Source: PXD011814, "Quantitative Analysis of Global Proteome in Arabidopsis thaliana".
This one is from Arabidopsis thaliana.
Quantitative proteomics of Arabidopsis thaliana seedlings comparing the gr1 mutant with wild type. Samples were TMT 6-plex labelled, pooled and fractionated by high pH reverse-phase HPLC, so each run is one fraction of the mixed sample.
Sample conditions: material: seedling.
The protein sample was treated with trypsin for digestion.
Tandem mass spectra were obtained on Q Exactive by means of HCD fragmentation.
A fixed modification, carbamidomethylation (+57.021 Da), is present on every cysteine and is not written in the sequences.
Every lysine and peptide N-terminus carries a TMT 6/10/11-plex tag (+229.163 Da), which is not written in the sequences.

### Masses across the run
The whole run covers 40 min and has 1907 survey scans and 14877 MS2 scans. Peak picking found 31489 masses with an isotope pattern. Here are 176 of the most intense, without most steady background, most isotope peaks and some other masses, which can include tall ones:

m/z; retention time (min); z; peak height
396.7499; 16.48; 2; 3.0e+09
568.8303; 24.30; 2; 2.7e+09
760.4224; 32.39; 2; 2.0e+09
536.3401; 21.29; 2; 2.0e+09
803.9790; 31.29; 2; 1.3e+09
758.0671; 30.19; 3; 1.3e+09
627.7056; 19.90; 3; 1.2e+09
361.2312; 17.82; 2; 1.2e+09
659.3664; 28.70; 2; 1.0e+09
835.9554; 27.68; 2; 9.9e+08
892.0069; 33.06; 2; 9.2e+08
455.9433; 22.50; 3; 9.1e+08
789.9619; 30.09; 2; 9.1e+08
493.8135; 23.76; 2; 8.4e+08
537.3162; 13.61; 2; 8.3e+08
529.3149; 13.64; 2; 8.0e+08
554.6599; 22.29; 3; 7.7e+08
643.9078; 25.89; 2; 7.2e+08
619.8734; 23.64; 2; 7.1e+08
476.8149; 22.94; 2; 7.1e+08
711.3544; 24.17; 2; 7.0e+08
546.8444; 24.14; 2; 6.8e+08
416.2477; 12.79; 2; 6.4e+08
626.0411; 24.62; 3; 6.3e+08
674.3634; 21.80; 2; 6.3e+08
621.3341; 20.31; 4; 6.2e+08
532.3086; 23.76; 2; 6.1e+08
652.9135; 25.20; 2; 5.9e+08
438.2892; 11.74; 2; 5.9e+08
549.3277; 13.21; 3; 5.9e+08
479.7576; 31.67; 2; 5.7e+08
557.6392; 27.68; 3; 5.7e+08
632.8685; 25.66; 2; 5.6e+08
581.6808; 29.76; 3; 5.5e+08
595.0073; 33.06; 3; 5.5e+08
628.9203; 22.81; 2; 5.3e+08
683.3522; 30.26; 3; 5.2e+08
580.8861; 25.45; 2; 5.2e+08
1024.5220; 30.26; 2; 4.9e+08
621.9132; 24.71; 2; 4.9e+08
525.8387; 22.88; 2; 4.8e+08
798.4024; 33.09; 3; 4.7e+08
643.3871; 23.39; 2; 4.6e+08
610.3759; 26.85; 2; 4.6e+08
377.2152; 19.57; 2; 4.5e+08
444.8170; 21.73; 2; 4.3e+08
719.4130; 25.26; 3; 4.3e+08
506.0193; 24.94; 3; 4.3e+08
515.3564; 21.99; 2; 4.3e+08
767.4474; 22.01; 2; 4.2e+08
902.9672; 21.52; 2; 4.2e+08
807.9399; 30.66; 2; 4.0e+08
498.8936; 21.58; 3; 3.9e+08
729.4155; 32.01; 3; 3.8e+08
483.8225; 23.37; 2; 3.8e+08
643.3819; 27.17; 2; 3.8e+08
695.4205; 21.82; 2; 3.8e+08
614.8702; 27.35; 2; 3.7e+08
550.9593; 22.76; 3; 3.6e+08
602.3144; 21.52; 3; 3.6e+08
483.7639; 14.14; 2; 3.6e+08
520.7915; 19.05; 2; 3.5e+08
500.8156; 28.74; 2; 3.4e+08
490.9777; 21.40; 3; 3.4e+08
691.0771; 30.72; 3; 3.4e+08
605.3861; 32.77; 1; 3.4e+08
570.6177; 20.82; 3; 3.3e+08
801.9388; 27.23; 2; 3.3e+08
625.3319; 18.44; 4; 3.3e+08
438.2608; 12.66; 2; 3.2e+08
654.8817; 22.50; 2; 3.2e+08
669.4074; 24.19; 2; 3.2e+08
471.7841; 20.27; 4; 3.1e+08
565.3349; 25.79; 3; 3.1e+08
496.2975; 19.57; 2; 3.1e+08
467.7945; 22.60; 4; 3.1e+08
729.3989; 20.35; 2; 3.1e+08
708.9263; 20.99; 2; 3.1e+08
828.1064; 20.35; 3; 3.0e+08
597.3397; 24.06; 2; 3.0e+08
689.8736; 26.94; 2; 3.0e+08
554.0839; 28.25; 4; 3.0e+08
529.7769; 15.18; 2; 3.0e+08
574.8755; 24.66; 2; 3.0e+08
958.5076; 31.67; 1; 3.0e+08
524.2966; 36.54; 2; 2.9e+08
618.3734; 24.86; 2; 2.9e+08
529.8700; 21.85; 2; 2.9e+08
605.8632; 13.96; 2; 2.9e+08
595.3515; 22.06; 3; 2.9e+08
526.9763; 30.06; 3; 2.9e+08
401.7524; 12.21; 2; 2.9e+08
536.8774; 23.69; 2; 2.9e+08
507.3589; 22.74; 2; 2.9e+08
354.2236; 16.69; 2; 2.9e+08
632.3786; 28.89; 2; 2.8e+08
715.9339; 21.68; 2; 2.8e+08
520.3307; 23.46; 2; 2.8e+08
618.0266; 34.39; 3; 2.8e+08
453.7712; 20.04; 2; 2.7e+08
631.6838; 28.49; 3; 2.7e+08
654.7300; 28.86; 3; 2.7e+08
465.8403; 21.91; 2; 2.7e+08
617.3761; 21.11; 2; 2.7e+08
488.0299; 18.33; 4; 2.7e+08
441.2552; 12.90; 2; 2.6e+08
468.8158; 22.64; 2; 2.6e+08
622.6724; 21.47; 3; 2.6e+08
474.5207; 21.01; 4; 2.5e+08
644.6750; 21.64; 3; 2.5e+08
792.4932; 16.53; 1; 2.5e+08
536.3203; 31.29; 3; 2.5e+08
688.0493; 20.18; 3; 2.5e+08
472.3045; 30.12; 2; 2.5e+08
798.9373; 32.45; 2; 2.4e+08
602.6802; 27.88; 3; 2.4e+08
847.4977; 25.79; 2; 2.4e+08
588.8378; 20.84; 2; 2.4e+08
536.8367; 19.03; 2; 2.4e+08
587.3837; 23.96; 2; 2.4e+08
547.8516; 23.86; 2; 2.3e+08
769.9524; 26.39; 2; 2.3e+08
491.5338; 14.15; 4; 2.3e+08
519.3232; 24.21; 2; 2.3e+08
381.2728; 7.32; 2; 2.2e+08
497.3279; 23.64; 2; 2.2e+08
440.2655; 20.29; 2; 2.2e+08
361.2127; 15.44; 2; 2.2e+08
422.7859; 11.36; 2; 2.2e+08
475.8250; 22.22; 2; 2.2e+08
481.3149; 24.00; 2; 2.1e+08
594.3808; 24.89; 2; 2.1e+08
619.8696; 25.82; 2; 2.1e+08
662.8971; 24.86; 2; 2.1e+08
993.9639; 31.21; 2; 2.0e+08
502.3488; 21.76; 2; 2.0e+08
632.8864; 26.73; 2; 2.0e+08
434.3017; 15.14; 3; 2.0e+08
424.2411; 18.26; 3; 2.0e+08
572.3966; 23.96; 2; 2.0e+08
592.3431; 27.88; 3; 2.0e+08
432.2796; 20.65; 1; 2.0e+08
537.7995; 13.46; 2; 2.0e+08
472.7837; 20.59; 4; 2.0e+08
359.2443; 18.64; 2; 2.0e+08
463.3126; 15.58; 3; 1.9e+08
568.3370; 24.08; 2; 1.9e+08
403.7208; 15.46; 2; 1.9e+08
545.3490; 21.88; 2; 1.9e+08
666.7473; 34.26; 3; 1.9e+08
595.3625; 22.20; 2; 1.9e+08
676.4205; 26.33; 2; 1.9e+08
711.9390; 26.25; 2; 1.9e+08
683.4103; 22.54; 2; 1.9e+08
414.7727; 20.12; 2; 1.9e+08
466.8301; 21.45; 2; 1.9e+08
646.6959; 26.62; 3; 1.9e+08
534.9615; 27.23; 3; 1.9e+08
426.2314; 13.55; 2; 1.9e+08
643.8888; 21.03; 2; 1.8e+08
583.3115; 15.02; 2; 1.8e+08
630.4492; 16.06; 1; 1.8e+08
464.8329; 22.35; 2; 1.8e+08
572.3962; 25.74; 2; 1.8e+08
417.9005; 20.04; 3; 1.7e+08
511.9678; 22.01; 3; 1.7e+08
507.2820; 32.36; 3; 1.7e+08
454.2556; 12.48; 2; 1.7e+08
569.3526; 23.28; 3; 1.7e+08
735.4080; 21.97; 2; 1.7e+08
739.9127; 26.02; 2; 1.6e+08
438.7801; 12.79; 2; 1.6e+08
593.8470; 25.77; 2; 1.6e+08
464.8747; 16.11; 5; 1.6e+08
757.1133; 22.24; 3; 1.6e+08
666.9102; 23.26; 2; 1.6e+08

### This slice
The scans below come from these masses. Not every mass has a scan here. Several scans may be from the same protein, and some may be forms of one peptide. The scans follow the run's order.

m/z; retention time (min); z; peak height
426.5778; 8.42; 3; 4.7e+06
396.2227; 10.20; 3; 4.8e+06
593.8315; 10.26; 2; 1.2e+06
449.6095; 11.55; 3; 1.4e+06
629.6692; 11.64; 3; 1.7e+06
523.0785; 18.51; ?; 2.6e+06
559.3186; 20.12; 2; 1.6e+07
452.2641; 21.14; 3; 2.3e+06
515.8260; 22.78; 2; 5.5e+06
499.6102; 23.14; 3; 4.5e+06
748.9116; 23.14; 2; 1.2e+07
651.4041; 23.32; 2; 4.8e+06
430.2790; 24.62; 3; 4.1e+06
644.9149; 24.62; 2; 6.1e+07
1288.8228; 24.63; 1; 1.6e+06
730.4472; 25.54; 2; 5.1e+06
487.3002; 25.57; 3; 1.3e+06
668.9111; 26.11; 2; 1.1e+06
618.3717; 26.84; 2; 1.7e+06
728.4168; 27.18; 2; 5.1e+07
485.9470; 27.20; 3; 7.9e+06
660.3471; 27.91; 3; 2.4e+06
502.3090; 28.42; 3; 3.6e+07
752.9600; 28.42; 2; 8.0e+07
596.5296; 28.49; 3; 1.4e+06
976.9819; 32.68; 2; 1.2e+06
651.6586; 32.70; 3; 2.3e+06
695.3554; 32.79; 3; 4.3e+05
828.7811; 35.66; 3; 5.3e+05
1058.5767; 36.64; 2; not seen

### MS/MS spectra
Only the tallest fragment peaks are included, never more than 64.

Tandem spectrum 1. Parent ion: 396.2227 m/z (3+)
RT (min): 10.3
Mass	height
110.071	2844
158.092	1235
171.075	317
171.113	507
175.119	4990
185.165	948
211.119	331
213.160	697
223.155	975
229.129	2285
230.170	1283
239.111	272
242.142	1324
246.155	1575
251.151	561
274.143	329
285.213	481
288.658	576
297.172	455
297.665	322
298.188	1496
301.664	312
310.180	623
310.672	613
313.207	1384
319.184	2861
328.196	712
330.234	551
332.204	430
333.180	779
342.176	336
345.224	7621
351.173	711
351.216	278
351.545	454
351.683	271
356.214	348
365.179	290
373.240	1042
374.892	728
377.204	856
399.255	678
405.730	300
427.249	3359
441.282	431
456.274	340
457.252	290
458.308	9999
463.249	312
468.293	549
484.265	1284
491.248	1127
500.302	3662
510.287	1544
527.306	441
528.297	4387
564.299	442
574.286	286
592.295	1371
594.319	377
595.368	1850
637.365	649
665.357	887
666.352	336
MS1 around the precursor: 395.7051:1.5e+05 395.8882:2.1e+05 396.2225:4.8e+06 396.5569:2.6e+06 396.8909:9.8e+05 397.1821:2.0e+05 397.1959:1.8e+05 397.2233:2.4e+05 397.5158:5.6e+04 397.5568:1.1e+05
Likeliest peptide: M(+15.99)NTHIVAR (prob. 99%)
Assigned peaks: 175.119 -> y1 +R; 246.155 -> y2 +A; 345.224 -> y3 +V; 458.308 -> y4 +I; 595.368 -> y5 +H; 298.188 -> y5++; 405.730 -> y7++ +NT; 377.204 -> b1 +M(+15.99); 491.248 -> b2 +N; 592.295 -> b3 +T; 365.179 -> b4++ +H; 158.092 -> y1-NH3; 229.129 -> y2-NH3; 328.196 -> y3-NH3; 441.282 -> y4-NH3; 427.249 -> b2-CH4SO; 528.297 -> b3-CH4SO; 574.286 -> b3-H2O; 665.357 -> b4-CH4SO; 463.249 -> a2; 564.299 -> a3; 374.892 -> precursor-CH4SO+++; 171.113 -> internal VA; 185.165 -> internal IV-CO; 211.119 -> internal TH-CO; 213.160 -> internal IV; 223.155 -> internal HI-CO; 239.111 -> internal TH; 251.151 -> internal HI; 110.071 -> Imm-H; 230.170 -> tag ion

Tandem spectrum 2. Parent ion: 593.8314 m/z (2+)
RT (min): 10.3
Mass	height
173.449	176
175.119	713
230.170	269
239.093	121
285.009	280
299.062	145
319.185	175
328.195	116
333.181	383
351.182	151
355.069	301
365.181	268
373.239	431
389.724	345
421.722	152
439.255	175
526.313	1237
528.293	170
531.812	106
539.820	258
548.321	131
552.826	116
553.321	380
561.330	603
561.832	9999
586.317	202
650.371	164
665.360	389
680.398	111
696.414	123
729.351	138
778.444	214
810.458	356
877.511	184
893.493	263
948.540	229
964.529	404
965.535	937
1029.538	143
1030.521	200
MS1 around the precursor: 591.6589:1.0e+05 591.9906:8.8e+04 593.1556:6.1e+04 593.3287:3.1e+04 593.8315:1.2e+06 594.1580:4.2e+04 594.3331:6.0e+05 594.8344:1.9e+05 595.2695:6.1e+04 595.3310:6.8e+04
Likeliest peptide: M(+15.99)NTHIVAR (prob. 90%)
Assigned peaks: 175.119 -> y1 +R; 696.414 -> y6; 810.458 -> y7 +N; 729.351 -> b4; 365.181 -> b4++; 421.722 -> b5++ +I; 328.195 -> y3-NH3; 528.293 -> b3-CH4SO; 665.360 -> b4-CH4SO; 778.444 -> b5-CH4SO; 877.511 -> b6-CH4SO; 948.540 -> b7-CH4SO; 561.832 -> precursor-CH4SO++; 230.170 -> tag ion

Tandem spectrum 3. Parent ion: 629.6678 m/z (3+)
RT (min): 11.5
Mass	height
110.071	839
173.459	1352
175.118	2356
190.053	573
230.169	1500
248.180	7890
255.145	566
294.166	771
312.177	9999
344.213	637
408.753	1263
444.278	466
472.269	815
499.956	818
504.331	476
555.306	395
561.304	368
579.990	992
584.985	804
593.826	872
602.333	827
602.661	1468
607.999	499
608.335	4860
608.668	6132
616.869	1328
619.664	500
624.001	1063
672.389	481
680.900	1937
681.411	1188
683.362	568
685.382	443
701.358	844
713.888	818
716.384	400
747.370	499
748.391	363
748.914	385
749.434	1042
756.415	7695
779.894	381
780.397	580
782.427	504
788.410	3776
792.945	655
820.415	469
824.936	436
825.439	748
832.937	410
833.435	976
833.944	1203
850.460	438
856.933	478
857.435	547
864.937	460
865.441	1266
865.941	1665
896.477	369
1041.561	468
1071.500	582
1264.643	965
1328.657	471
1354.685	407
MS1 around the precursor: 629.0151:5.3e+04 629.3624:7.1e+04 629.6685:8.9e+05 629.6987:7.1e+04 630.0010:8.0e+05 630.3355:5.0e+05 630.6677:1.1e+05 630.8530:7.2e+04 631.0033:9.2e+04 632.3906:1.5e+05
Likeliest peptide: GGKDSPADSASPSPR (prob. 25%)
Assigned peaks: 175.118 -> y1 +R; 701.358 -> y7; 1071.500 -> y11; 344.213 -> b2 +GG; 408.753 -> b4++ +KD; 593.826 -> b8++; 716.384 -> b11++ +SAS; 255.145 -> y2-NH3; 624.001 -> precursor-NH3+++; 230.169 -> tag ion

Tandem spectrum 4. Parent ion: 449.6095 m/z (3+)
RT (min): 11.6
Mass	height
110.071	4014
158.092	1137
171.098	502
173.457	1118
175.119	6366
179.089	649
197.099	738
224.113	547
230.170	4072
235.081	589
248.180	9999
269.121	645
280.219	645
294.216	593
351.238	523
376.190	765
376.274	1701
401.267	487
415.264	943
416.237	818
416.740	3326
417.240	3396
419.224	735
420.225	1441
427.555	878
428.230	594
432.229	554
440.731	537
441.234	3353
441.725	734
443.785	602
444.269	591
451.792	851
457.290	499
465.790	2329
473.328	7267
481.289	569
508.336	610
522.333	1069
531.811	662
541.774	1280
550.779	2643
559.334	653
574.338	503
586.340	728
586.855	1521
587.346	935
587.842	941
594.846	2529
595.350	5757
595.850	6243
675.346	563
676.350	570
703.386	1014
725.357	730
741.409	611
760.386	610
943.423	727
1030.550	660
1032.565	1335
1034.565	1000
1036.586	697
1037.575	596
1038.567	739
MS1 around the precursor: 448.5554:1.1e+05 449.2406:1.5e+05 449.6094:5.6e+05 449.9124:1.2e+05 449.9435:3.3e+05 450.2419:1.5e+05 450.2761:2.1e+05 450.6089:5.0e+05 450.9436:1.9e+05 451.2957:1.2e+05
Likeliest peptide: KNQTLER (prob. 98%)
Assigned peaks: 175.119 -> y1 +R; 417.240 -> y3 +LE; 760.386 -> y6 +NQT; 294.216 -> b1++ +K; 351.238 -> b2++ +N; 415.264 -> b3++ +Q; 465.790 -> b4++ +T; 522.333 -> b5++ +L; 586.855 -> b6++ +E; 158.092 -> y1-NH3; 230.170 -> tag ion

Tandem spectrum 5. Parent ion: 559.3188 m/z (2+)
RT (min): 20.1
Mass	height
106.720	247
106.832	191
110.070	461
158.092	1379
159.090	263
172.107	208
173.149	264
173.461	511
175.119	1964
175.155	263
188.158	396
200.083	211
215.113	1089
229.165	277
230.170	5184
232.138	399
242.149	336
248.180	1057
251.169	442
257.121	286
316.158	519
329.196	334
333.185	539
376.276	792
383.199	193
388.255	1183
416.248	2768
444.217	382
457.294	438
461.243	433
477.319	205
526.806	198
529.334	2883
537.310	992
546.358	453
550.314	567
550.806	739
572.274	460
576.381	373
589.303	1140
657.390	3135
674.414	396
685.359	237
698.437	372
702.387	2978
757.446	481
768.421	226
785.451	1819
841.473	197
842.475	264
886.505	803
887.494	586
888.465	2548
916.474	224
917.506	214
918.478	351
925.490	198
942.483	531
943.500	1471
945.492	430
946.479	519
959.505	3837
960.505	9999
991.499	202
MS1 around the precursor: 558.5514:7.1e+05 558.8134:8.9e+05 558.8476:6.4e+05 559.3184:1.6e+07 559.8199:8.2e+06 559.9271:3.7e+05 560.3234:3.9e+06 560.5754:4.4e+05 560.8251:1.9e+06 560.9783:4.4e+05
Likeliest peptide: WIQQTGR (prob. 99%)
Assigned peaks: 175.119 -> y1 +R; 232.138 -> y2 +G; 333.185 -> y3 +T; 461.243 -> y4 +Q; 589.303 -> y5 +Q; 702.387 -> y6 +I; 416.248 -> b1 +W; 529.334 -> b2 +I; 657.390 -> b3 +Q; 785.451 -> b4 +Q; 886.505 -> b5 +T; 158.092 -> y1-NH3; 215.113 -> y2-NH3; 316.158 -> y3-NH3; 444.217 -> y4-NH3; 572.274 -> y5-NH3; 685.359 -> y6-NH3; 768.421 -> b4-NH3; 388.255 -> a1; 550.314 -> precursor-H2O++; 550.806 -> precursor-NH3++; 242.149 -> internal IQ; 257.121 -> internal QQ; 159.090 -> Imm-W; 230.170 -> tag ion

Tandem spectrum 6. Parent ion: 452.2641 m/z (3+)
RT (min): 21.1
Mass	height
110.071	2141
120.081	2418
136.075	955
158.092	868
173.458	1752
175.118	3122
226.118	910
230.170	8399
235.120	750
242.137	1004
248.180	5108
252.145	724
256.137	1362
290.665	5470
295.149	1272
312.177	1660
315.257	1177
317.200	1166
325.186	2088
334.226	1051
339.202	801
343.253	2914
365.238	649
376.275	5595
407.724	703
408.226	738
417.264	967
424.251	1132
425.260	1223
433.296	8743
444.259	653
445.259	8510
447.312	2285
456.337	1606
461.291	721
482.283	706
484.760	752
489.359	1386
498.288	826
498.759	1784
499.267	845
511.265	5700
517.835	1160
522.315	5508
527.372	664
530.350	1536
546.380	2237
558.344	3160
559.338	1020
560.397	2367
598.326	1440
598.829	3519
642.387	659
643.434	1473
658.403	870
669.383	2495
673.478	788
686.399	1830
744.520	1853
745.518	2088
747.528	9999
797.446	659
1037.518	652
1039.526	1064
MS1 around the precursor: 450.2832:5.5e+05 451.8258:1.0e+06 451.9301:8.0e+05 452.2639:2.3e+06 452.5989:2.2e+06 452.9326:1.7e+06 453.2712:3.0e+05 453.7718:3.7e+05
Likeliest peptide: SQIQFPIHR (prob. 99%)
Assigned peaks: 175.118 -> y1 +R; 312.177 -> y2 +H; 425.260 -> y3 +I; 522.315 -> y4 +P; 669.383 -> y5 +F; 797.446 -> y6 +Q; 317.200 -> b1 +S; 445.259 -> b2 +Q; 558.344 -> b3 +I; 686.399 -> b4 +Q; 158.092 -> y1-NH3; 295.149 -> y2-NH3; 417.264 -> a2; 530.350 -> a3; 658.403 -> a4; 110.071 -> Imm-H; 120.081 -> Imm-F; 230.170 -> tag ion

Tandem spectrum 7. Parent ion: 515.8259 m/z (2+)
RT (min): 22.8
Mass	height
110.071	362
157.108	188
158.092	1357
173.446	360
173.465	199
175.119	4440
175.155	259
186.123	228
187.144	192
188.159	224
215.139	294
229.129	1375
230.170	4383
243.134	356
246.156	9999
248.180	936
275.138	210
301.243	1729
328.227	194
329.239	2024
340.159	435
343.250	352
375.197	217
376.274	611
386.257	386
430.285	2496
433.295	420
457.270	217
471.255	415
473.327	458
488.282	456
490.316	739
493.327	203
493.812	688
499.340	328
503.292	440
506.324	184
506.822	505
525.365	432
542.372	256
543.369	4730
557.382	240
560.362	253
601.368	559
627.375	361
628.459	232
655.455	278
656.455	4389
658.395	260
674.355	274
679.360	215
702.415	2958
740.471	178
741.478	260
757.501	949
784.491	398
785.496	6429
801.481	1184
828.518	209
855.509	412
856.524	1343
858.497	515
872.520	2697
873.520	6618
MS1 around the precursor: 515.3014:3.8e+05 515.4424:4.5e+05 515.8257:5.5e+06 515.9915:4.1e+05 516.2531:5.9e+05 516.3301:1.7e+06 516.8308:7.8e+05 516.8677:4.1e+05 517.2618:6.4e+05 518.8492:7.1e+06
Likeliest peptide: VTILEAR (prob. 85%)
Assigned peaks: 175.119 -> y1 +R; 246.156 -> y2 +A; 375.197 -> y3 +E; 488.282 -> y4 +L; 601.368 -> y5 +I; 702.415 -> y6 +T; 329.239 -> b1 +V; 430.285 -> b2 +T; 543.369 -> b3 +I; 656.455 -> b4 +L; 785.496 -> b5 +E; 157.108 -> y1-H2O; 158.092 -> y1-NH3; 229.129 -> y2-NH3; 471.255 -> y4-NH3; 301.243 -> a1; 628.459 -> a4; 757.501 -> a5; 506.822 -> precursor-H2O++; 187.144 -> internal TI-CO; 215.139 -> internal TI; 243.134 -> internal LE; 230.170 -> tag ion

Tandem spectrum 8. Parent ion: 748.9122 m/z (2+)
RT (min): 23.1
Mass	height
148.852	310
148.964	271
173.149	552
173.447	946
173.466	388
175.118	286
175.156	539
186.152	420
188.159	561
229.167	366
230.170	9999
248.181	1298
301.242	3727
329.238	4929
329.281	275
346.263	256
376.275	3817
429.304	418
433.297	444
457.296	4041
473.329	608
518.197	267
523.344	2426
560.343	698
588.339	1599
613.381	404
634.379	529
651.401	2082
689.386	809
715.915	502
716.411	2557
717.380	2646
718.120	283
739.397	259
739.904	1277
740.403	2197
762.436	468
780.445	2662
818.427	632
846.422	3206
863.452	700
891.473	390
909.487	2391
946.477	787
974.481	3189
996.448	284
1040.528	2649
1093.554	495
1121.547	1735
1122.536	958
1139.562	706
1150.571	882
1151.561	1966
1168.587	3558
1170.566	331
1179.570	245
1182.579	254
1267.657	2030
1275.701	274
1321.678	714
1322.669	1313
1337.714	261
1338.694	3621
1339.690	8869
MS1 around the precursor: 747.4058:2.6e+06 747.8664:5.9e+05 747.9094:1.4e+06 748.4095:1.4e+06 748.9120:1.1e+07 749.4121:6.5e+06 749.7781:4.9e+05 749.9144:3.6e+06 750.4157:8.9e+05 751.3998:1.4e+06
Likeliest peptide: VQMEEQFK (prob. 99%)
Assigned peaks: 376.275 -> y1 +K; 523.344 -> y2 +F; 651.401 -> y3 +Q; 780.445 -> y4 +E; 909.487 -> y5 +E; 1040.528 -> y6 +M; 1168.587 -> y7 +Q; 329.238 -> b1 +V; 457.296 -> b2 +Q; 588.339 -> b3 +M; 717.380 -> b4 +E; 846.422 -> b5 +E; 974.481 -> b6 +Q; 1121.547 -> b7 +F; 634.379 -> y3-NH3; 762.436 -> y4-H2O; 891.473 -> y5-H2O; 1150.571 -> y7-H2O; 1151.561 -> y7-NH3; 301.242 -> a1; 429.304 -> a2; 560.343 -> a3; 689.386 -> a4; 818.427 -> a5; 1093.554 -> a7; 739.904 -> precursor-H2O++; 740.403 -> precursor-NH3++; 230.170 -> tag ion

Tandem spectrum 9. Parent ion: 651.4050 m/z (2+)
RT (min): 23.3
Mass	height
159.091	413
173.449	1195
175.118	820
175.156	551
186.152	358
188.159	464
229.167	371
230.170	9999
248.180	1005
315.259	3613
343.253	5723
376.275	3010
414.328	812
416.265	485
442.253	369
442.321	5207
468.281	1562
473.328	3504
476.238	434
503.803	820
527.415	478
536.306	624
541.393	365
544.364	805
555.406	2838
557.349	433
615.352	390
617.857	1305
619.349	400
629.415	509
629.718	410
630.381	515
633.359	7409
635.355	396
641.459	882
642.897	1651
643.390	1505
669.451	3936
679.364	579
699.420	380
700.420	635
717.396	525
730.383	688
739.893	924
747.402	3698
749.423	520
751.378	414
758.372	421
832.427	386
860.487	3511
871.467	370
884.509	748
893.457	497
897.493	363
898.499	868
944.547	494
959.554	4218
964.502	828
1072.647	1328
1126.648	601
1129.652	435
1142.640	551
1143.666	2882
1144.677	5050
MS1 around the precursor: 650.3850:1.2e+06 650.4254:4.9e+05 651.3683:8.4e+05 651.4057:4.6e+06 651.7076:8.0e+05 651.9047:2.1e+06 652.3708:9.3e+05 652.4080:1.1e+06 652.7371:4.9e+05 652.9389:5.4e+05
Likeliest peptide: IVLNPCK (prob. 99%)
Assigned peaks: 376.275 -> y1 +K; 536.306 -> y2 +C; 633.359 -> y3 +P; 747.402 -> y4 +N; 860.487 -> y5 +L; 959.554 -> y6 +V; 343.253 -> b1 +I; 442.321 -> b2 +V; 555.406 -> b3 +L; 669.451 -> b4 +N; 615.352 -> y3-H2O; 730.383 -> y4-NH3; 315.259 -> a1; 414.328 -> a2; 527.415 -> a3; 641.459 -> a4; 642.897 -> precursor-NH3++; 230.170 -> tag ion

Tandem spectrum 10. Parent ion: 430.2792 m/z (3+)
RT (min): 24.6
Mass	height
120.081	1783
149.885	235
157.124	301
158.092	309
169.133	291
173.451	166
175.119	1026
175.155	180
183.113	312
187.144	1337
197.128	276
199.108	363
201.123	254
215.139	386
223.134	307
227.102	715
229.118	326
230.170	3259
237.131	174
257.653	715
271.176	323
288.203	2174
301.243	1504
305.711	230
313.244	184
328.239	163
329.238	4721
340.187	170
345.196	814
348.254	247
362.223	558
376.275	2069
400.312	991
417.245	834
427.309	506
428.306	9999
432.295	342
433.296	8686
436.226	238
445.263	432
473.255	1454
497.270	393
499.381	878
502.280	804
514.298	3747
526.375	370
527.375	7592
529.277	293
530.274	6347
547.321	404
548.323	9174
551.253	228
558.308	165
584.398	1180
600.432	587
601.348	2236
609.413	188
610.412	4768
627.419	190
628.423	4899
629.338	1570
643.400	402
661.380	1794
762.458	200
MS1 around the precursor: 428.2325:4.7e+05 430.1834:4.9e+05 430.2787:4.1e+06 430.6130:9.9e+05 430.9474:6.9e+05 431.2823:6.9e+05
Likeliest peptide: VVVTLDGK (prob. 99%)
Assigned peaks: 376.275 -> y1 +K; 433.296 -> y2 +G; 548.323 -> y3 +D; 762.458 -> y5 +TL; 329.238 -> b1 +V; 428.306 -> b2 +V; 527.375 -> b3 +V; 628.423 -> b4 +T; 643.400 -> y4-H2O; 610.412 -> b4-H2O; 301.243 -> a1; 400.312 -> a2; 499.381 -> a3; 600.432 -> a4; 183.113 -> internal VT-H2O; 187.144 -> internal TL-CO; 197.128 -> internal TL-H2O; 201.123 -> internal VT; 215.139 -> internal TL; 229.118 -> internal LD; 230.170 -> tag ion

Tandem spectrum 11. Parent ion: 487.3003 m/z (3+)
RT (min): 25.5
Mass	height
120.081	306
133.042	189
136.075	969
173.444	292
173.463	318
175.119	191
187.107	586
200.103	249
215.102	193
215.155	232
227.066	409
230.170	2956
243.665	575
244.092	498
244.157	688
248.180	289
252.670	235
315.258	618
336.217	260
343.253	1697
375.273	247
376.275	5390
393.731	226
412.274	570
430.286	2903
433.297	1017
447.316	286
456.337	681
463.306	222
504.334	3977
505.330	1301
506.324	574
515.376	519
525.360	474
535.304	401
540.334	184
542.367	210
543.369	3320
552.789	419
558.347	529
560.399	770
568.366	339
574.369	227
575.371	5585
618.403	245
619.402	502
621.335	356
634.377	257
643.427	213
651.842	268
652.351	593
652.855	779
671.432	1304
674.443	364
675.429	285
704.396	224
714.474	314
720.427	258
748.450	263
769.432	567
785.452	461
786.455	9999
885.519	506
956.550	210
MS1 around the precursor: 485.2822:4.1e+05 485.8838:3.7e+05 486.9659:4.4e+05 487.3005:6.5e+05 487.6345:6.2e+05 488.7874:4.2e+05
Likeliest peptide: ISLQDVAQK (prob. 99%)
Assigned peaks: 376.275 -> y1 +K; 504.334 -> y2 +Q; 252.670 -> y2++; 575.371 -> y3 +A; 674.443 -> y4 +V; 343.253 -> b1 +I; 430.286 -> b2 +S; 543.369 -> b3 +L; 671.432 -> b4 +Q; 786.455 -> b5 +D; 885.519 -> b6 +V; 244.157 -> y2-NH3++; 558.347 -> y3-NH3; 412.274 -> b2-H2O; 525.360 -> b3-H2O; 769.432 -> b5-NH3; 315.258 -> a1; 515.376 -> a3; 187.107 -> internal DV-CO; 200.103 -> internal AQ; 215.102 -> internal DV; 244.092 -> internal QD; 230.170 -> tag ion

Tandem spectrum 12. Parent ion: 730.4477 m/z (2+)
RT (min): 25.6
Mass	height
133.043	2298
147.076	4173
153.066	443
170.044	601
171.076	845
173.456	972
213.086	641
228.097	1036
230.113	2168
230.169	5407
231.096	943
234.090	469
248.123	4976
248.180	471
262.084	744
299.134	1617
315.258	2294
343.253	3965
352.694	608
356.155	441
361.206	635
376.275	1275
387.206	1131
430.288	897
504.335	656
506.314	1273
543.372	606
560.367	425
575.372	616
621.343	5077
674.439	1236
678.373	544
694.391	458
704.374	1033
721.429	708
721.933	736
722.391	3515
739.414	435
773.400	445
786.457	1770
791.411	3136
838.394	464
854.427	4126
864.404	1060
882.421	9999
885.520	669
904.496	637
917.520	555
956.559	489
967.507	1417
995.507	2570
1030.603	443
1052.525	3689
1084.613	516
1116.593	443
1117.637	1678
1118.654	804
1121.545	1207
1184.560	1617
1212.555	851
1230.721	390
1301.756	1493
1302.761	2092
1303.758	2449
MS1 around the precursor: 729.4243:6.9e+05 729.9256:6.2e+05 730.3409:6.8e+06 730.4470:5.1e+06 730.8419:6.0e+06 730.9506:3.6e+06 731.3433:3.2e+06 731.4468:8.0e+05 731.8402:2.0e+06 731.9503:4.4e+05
The same neutral mass as scan 11, at another charge and at about the same time. Recurring here: that scan's b2, b3, b5, b6, y1, y2, y3 and y4.
Likeliest peptide: ISLQDVAQK (prob. 99%)
Assigned peaks: 376.275 -> y1 +K; 504.335 -> y2 +Q; 575.372 -> y3 +A; 674.439 -> y4 +V; 917.520 -> y6 +QD; 1030.603 -> y7 +L; 1117.637 -> y8 +S; 343.253 -> b1 +I; 430.288 -> b2 +S; 543.372 -> b3 +L; 786.457 -> b5 +QD; 885.520 -> b6 +V; 956.559 -> b7 +A; 1084.613 -> b8 +Q; 315.258 -> a1; 721.429 -> precursor-H2O++; 721.933 -> precursor-NH3++; 230.169 -> tag ion

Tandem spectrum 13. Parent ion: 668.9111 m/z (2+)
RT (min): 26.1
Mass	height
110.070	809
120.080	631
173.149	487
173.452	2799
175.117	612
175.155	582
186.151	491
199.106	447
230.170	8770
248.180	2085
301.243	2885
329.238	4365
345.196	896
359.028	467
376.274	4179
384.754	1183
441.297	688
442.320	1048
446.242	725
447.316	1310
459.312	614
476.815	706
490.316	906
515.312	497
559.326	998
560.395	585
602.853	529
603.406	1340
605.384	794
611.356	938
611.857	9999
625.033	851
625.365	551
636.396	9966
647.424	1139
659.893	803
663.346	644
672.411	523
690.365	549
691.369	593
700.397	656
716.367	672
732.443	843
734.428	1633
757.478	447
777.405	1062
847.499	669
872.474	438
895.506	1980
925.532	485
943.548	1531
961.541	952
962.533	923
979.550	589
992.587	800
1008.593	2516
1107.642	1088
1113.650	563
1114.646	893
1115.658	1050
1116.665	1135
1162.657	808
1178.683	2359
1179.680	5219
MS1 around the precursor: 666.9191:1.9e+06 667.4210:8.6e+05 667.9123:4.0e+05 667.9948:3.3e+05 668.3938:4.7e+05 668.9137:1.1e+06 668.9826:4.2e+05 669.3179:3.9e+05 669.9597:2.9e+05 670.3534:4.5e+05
Likeliest peptide: VIYELNK (prob. 90%)
Assigned peaks: 376.274 -> y1 +K; 490.316 -> y2 +N; 603.406 -> y3 +L; 732.443 -> y4 +E; 895.506 -> y5 +Y; 1008.593 -> y6 +I; 329.238 -> b1 +V; 442.320 -> b2 +I; 605.384 -> b3 +Y; 734.428 -> b4 +E; 847.499 -> b5 +L; 961.541 -> b6 +N; 943.548 -> b6-H2O; 301.243 -> a1; 230.170 -> tag ion

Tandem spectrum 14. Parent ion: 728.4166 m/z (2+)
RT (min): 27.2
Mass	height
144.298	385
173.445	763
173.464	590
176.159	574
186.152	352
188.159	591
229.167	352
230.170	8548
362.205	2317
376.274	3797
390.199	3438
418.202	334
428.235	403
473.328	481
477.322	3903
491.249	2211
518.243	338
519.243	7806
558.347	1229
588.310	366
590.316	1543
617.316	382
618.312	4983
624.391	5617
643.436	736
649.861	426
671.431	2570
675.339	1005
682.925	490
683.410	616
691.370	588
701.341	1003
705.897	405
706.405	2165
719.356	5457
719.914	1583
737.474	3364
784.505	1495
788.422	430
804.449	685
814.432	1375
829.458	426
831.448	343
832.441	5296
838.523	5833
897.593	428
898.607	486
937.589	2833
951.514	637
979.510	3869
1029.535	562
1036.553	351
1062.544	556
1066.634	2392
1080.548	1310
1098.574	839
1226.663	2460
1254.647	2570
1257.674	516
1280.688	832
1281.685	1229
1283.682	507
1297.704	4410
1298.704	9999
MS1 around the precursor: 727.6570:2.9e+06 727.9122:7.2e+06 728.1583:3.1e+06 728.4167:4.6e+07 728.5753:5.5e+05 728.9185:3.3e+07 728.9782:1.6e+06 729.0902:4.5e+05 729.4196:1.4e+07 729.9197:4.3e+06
Likeliest peptide: CEVTLFTK (prob. 99%)
Assigned peaks: 376.274 -> y1 +K; 477.322 -> y2 +T; 624.391 -> y3 +F; 737.474 -> y4 +L; 838.523 -> y5 +T; 937.589 -> y6 +V; 1066.634 -> y7 +E; 390.199 -> b1 +C; 519.243 -> b2 +E; 618.312 -> b3 +V; 719.356 -> b4 +T; 832.441 -> b5 +L; 979.510 -> b6 +F; 1080.548 -> b7 +T; 701.341 -> b4-H2O; 814.432 -> b5-H2O; 1062.544 -> b7-H2O; 362.205 -> a1; 491.249 -> a2; 590.316 -> a3; 804.449 -> a5; 951.514 -> a6; 230.170 -> tag ion

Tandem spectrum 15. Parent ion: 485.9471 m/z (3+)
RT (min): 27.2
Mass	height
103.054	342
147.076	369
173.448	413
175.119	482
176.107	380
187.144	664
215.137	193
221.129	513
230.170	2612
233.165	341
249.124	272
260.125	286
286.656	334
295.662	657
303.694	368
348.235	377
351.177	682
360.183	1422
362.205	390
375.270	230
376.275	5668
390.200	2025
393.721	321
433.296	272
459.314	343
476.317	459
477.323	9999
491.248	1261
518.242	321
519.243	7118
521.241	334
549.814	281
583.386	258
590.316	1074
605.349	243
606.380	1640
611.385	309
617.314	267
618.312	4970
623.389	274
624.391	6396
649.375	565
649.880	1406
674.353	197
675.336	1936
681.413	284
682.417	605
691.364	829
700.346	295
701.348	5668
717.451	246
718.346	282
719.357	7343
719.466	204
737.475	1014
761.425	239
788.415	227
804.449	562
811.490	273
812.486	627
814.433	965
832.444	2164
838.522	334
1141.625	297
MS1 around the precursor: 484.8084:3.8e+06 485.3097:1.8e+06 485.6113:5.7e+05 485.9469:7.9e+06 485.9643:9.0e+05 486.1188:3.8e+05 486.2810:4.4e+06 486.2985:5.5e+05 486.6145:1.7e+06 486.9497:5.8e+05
The same neutral mass as scan 14, at another charge and at about the same time. The peaks in common include that scan's b3, b4, b5, y1, y2, y3, y4 and y5.
Likeliest peptide: CEVTLFTK (prob. 99%)
Assigned peaks: 376.275 -> y1 +K; 477.323 -> y2 +T; 624.391 -> y3 +F; 737.475 -> y4 +L; 838.522 -> y5 +T; 390.200 -> b1 +C; 519.243 -> b2 +E; 618.312 -> b3 +V; 719.357 -> b4 +T; 832.444 -> b5 +L; 459.314 -> y2-H2O; 606.380 -> y3-H2O; 303.694 -> y3-H2O++; 719.466 -> y4-H2O; 701.348 -> b4-H2O; 814.433 -> b5-H2O; 362.205 -> a1; 491.248 -> a2; 590.316 -> a3; 691.364 -> a4; 804.449 -> a5; 187.144 -> internal TL-CO; 215.137 -> internal TL; 221.129 -> internal FT-CO; 249.124 -> internal FT; 230.170 -> tag ion

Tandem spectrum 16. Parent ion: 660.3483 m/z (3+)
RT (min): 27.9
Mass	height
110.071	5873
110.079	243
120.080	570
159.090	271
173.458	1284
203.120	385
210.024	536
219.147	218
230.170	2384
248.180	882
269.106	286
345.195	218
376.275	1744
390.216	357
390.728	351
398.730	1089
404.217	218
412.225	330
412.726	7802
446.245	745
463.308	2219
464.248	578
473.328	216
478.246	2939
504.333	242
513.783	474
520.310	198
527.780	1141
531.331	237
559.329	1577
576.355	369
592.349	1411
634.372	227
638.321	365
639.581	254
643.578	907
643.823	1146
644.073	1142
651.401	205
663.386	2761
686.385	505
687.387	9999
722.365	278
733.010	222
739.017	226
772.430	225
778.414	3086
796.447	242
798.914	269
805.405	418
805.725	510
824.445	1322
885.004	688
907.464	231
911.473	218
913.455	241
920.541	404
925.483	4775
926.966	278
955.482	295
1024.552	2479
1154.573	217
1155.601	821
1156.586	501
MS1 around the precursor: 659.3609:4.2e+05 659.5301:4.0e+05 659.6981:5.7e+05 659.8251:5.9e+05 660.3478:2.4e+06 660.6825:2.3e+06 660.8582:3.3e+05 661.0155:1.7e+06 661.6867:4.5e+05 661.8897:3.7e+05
Likeliest peptide: DTLQHMVFDAESK (prob. 99%)
Assigned peaks: 376.275 -> y1 +K; 463.308 -> y2 +S; 592.349 -> y3 +E; 663.386 -> y4 +A; 778.414 -> y5 +D; 925.483 -> y6 +F; 1024.552 -> y7 +V; 345.195 -> b1 +D; 446.245 -> b2 +T; 559.329 -> b3 +L; 687.387 -> b4 +Q; 824.445 -> b5 +H; 412.726 -> b5++; 955.482 -> b6 +M; 478.246 -> b6++; 527.780 -> b7++ +V; 907.464 -> y6-H2O; 638.321 -> y9-NH3++; 404.217 -> b5-NH3++; 531.331 -> a3; 796.447 -> a5; 269.106 -> internal HM; 110.071 -> Imm-H; 120.080 -> Imm-F; 230.170 -> tag ion

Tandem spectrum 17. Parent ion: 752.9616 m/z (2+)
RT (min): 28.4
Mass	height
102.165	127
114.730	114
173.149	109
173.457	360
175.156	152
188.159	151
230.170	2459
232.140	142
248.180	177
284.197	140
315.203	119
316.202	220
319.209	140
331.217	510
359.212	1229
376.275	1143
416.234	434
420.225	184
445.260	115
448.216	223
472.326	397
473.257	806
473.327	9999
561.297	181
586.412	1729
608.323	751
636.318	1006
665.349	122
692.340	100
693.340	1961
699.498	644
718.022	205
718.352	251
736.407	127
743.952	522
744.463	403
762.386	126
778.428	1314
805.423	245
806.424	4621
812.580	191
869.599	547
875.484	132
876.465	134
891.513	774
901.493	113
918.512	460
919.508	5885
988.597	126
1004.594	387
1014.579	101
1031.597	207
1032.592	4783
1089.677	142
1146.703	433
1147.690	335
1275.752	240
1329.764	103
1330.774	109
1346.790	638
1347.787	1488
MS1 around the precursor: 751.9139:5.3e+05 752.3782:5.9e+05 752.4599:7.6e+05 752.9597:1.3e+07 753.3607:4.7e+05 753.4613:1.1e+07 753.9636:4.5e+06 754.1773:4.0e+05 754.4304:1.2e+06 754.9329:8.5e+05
Likeliest peptide: EGGYGLIIPK (prob. 99%)
Assigned peaks: 376.275 -> y1 +K; 473.327 -> y2 +P; 586.412 -> y3 +I; 699.498 -> y4 +I; 812.580 -> y5 +L; 869.599 -> y6 +G; 1089.677 -> y8 +GY; 1146.703 -> y9 +G; 359.212 -> b1 +E; 416.234 -> b2 +G; 473.257 -> b3 +G; 636.318 -> b4 +Y; 693.340 -> b5 +G; 806.424 -> b6 +L; 919.508 -> b7 +I; 1032.592 -> b8 +I; 901.493 -> b7-H2O; 1014.579 -> b8-H2O; 331.217 -> a1; 445.260 -> a3; 608.323 -> a4; 665.349 -> a5; 778.428 -> a6; 891.513 -> a7; 1004.594 -> a8; 743.952 -> precursor-H2O++; 284.197 -> internal GLI; 230.170 -> tag ion

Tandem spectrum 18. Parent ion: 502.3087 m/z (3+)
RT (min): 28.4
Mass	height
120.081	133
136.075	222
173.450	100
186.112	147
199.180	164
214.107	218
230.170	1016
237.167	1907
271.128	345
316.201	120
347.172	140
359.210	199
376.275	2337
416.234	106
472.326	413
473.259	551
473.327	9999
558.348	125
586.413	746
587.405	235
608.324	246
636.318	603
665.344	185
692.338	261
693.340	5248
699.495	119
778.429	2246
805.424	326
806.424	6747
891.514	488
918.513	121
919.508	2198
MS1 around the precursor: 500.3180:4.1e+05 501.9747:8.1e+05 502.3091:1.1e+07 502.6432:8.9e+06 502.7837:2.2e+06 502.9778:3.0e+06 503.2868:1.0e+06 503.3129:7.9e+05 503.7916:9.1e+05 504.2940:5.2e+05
The same neutral mass as scan 17, in a different charge state and at about the same time. Recurring here: that scan's b4, b5, b6, b7, y1, y2, y3 and y4.
Likeliest peptide: EGGYGLIIPK (prob. 99%)
Assigned peaks: 376.275 -> y1 +K; 473.327 -> y2 +P; 237.167 -> y2++; 586.413 -> y3 +I; 699.495 -> y4 +I; 359.210 -> b1 +E; 416.234 -> b2 +G; 473.259 -> b3 +G; 636.318 -> b4 +Y; 693.340 -> b5 +G; 806.424 -> b6 +L; 919.508 -> b7 +I; 608.324 -> a4; 665.344 -> a5; 778.429 -> a6; 891.514 -> a7; 136.075 -> Imm-Y; 230.170 -> tag ion

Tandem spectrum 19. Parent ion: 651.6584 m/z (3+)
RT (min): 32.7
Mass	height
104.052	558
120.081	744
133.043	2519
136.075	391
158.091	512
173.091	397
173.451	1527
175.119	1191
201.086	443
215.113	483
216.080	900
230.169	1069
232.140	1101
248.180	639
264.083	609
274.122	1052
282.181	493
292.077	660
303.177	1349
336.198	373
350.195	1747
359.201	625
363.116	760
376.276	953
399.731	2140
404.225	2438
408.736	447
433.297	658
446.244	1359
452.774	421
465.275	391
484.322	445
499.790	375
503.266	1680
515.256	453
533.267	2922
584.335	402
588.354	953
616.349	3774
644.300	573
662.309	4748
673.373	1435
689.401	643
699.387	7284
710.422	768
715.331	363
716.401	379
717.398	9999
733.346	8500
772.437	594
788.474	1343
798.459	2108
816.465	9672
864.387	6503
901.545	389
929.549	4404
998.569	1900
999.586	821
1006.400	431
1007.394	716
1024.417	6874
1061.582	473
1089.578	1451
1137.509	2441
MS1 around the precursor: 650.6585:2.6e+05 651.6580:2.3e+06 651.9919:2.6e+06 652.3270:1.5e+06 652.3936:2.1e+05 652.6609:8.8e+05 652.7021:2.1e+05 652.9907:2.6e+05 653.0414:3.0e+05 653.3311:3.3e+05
Likeliest peptide: TDGLTVLCMAEETAGR (prob. 99%)
Assigned peaks: 175.119 -> y1 +R; 232.140 -> y2 +G; 303.177 -> y3 +A; 404.225 -> y4 +T; 533.267 -> y5 +E; 662.309 -> y6 +E; 733.346 -> y7 +A; 864.387 -> y8 +M; 1024.417 -> y9 +C; 1137.509 -> y10 +L; 446.244 -> b2 +TD; 503.266 -> b3 +G; 616.349 -> b4 +L; 717.398 -> b5 +T; 816.465 -> b6 +V; 929.549 -> b7 +L; 1089.578 -> b8 +C; 158.091 -> y1-NH3; 215.113 -> y2-NH3; 515.256 -> y5-H2O; 644.300 -> y6-H2O; 715.331 -> y7-H2O; 1006.400 -> y9-H2O; 1007.394 -> y9-NH3; 699.387 -> b5-H2O; 798.459 -> b6-H2O; 588.354 -> a4; 689.401 -> a5; 788.474 -> a6; 1061.582 -> a8; 173.091 -> internal TA; 201.086 -> internal AE; 264.083 -> internal CM-CO; 274.122 -> internal LC; 292.077 -> internal CM; 363.116 -> internal CMA; 104.052 -> Imm-M; 133.043 -> Imm-C(cam); 230.169 -> tag ion

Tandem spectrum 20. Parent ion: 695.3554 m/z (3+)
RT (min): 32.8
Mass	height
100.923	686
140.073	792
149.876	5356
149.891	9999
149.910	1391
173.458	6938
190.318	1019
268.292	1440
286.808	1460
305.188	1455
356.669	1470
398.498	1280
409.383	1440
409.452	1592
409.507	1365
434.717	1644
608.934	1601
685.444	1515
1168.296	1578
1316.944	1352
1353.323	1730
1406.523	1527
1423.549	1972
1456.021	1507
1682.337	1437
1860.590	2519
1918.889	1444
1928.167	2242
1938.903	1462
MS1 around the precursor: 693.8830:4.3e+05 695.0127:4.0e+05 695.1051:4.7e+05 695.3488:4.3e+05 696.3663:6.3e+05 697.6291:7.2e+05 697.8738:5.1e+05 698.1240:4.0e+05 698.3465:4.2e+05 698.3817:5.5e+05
Likeliest peptide: no reliable match

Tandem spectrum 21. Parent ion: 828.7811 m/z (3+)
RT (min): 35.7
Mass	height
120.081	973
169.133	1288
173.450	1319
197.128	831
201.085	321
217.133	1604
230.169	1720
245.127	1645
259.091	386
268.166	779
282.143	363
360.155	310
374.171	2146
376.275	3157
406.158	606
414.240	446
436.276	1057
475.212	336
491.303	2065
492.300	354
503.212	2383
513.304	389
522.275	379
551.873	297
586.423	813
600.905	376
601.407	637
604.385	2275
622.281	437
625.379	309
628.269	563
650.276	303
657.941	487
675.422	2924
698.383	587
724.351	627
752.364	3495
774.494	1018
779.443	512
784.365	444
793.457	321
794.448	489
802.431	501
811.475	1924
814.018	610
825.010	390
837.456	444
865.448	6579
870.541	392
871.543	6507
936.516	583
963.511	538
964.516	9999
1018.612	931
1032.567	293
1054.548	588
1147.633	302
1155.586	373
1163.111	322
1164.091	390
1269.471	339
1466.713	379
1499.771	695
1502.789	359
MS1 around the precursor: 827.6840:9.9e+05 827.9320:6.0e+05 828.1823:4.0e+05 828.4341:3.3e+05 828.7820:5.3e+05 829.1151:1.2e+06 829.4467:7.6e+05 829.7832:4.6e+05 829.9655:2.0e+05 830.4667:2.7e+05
Likeliest peptide: YETELVPFEEFPVALDK (prob. 99%)
Assigned peaks: 376.275 -> y1 +K; 491.303 -> y2 +D; 604.385 -> y3 +L; 675.422 -> y4 +A; 774.494 -> y5 +V; 871.543 -> y6 +P; 436.276 -> y6++; 1018.612 -> y7 +F; 522.275 -> b2 +YE; 752.364 -> b4 +TE; 865.448 -> b5 +L; 964.516 -> b6 +V; 1466.713 -> b10; 837.456 -> a5; 936.516 -> a6; 169.133 -> internal VP-CO; 197.128 -> internal VP; 217.133 -> internal PF-CO; 245.127 -> internal PF; 259.091 -> internal EE; 268.166 -> internal PVA; 374.171 -> internal PFE; 406.158 -> internal FEE; 503.212 -> internal PFEE; 120.081 -> Imm-F; 230.169 -> tag ion

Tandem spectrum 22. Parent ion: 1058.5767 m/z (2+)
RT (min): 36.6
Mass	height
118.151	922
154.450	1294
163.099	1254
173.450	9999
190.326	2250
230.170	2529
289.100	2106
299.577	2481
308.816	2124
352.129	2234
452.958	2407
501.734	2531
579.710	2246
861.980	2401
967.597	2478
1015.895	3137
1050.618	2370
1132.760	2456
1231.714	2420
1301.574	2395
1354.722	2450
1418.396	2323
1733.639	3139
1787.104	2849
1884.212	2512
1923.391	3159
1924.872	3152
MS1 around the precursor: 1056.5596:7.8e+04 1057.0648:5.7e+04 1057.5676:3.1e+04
Likeliest peptide: none found

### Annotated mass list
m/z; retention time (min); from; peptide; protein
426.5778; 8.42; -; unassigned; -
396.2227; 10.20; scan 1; M(+15.99)NTHIVAR; TIF3K1
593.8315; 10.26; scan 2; M(+15.99)NTHIVAR; TIF3K1
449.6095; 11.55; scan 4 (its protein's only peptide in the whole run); KNQTLER; Uncharacterized protein At2g22400 (Q9SJZ4) (rests on one peptide)
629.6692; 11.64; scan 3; GGKDSPADSASPSPR (only a guess); GBPL3, if the peptide is right
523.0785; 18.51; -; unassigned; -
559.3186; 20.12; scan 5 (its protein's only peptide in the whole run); WIQQTGR; PUR5 (rests on one peptide)
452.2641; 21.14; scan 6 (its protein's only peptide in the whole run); SQIQFPIHR; Phosphoglycerate mutase family protein (F4JBU0) (rests on one peptide)
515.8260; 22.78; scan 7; VTILEAR; GBPL3 (or a close relative)
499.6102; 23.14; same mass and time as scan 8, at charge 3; VQMEEQFK; TIF3K1
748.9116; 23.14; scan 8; VQMEEQFK; TIF3K1
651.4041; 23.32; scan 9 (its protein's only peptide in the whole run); IVLNPCK; PTP1 (rests on one peptide)
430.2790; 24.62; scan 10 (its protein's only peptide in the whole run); VVVTLDGK; CYN (rests on one peptide)
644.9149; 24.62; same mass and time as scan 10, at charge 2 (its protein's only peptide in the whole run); VVVTLDGK; CYN (rests on one peptide)
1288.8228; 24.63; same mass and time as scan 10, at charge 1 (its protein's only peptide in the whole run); VVVTLDGK; CYN (rests on one peptide)
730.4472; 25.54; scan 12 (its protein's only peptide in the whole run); ISLQDVAQK; RPN3B (rests on one peptide)
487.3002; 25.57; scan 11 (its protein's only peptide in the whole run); ISLQDVAQK; RPN3B (rests on one peptide)
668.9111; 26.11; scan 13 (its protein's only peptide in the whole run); VIYELNK; THO7B (rests on one peptide)
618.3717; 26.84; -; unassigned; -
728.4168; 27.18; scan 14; CEVTLFTK; Similarity to ribosomal protein 30S subunit (Q9FLV3)
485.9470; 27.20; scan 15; CEVTLFTK; Similarity to ribosomal protein 30S subunit (Q9FLV3)
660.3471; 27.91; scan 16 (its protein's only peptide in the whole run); DTLQHMVFDAESK; AT3G21215 protein (Q9ASW4) (rests on one peptide)
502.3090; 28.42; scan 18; EGGYGLIIPK; Similarity to ribosomal protein 30S subunit (Q9FLV3)
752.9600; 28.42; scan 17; EGGYGLIIPK; Similarity to ribosomal protein 30S subunit (Q9FLV3)
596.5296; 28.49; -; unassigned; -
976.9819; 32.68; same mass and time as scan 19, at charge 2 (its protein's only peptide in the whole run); TDGLTVLCMAEETAGR; VAMP711 (rests on one peptide)
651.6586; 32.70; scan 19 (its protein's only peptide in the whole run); TDGLTVLCMAEETAGR; VAMP711 (rests on one peptide)
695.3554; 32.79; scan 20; unassigned; -
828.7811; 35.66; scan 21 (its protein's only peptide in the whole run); YETELVPFEEFPVALDK; At3g45770 (rests on one peptide)
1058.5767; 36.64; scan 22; unassigned; -

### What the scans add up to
- Scans 1, 2 and 8: 2 peptides of Eukaryotic translation initiation factor 3 subunit K (TIF3K1, Q9SZA3). These scans cover residues 63-70 and 95-102 of its 226 residues.
- Scans 14, 15, 17 and 18: 2 peptides of Similarity to ribosomal protein 30S subunit (Q9FLV3). These scans cover residues 196-203 and 333-342 of its 365 residues.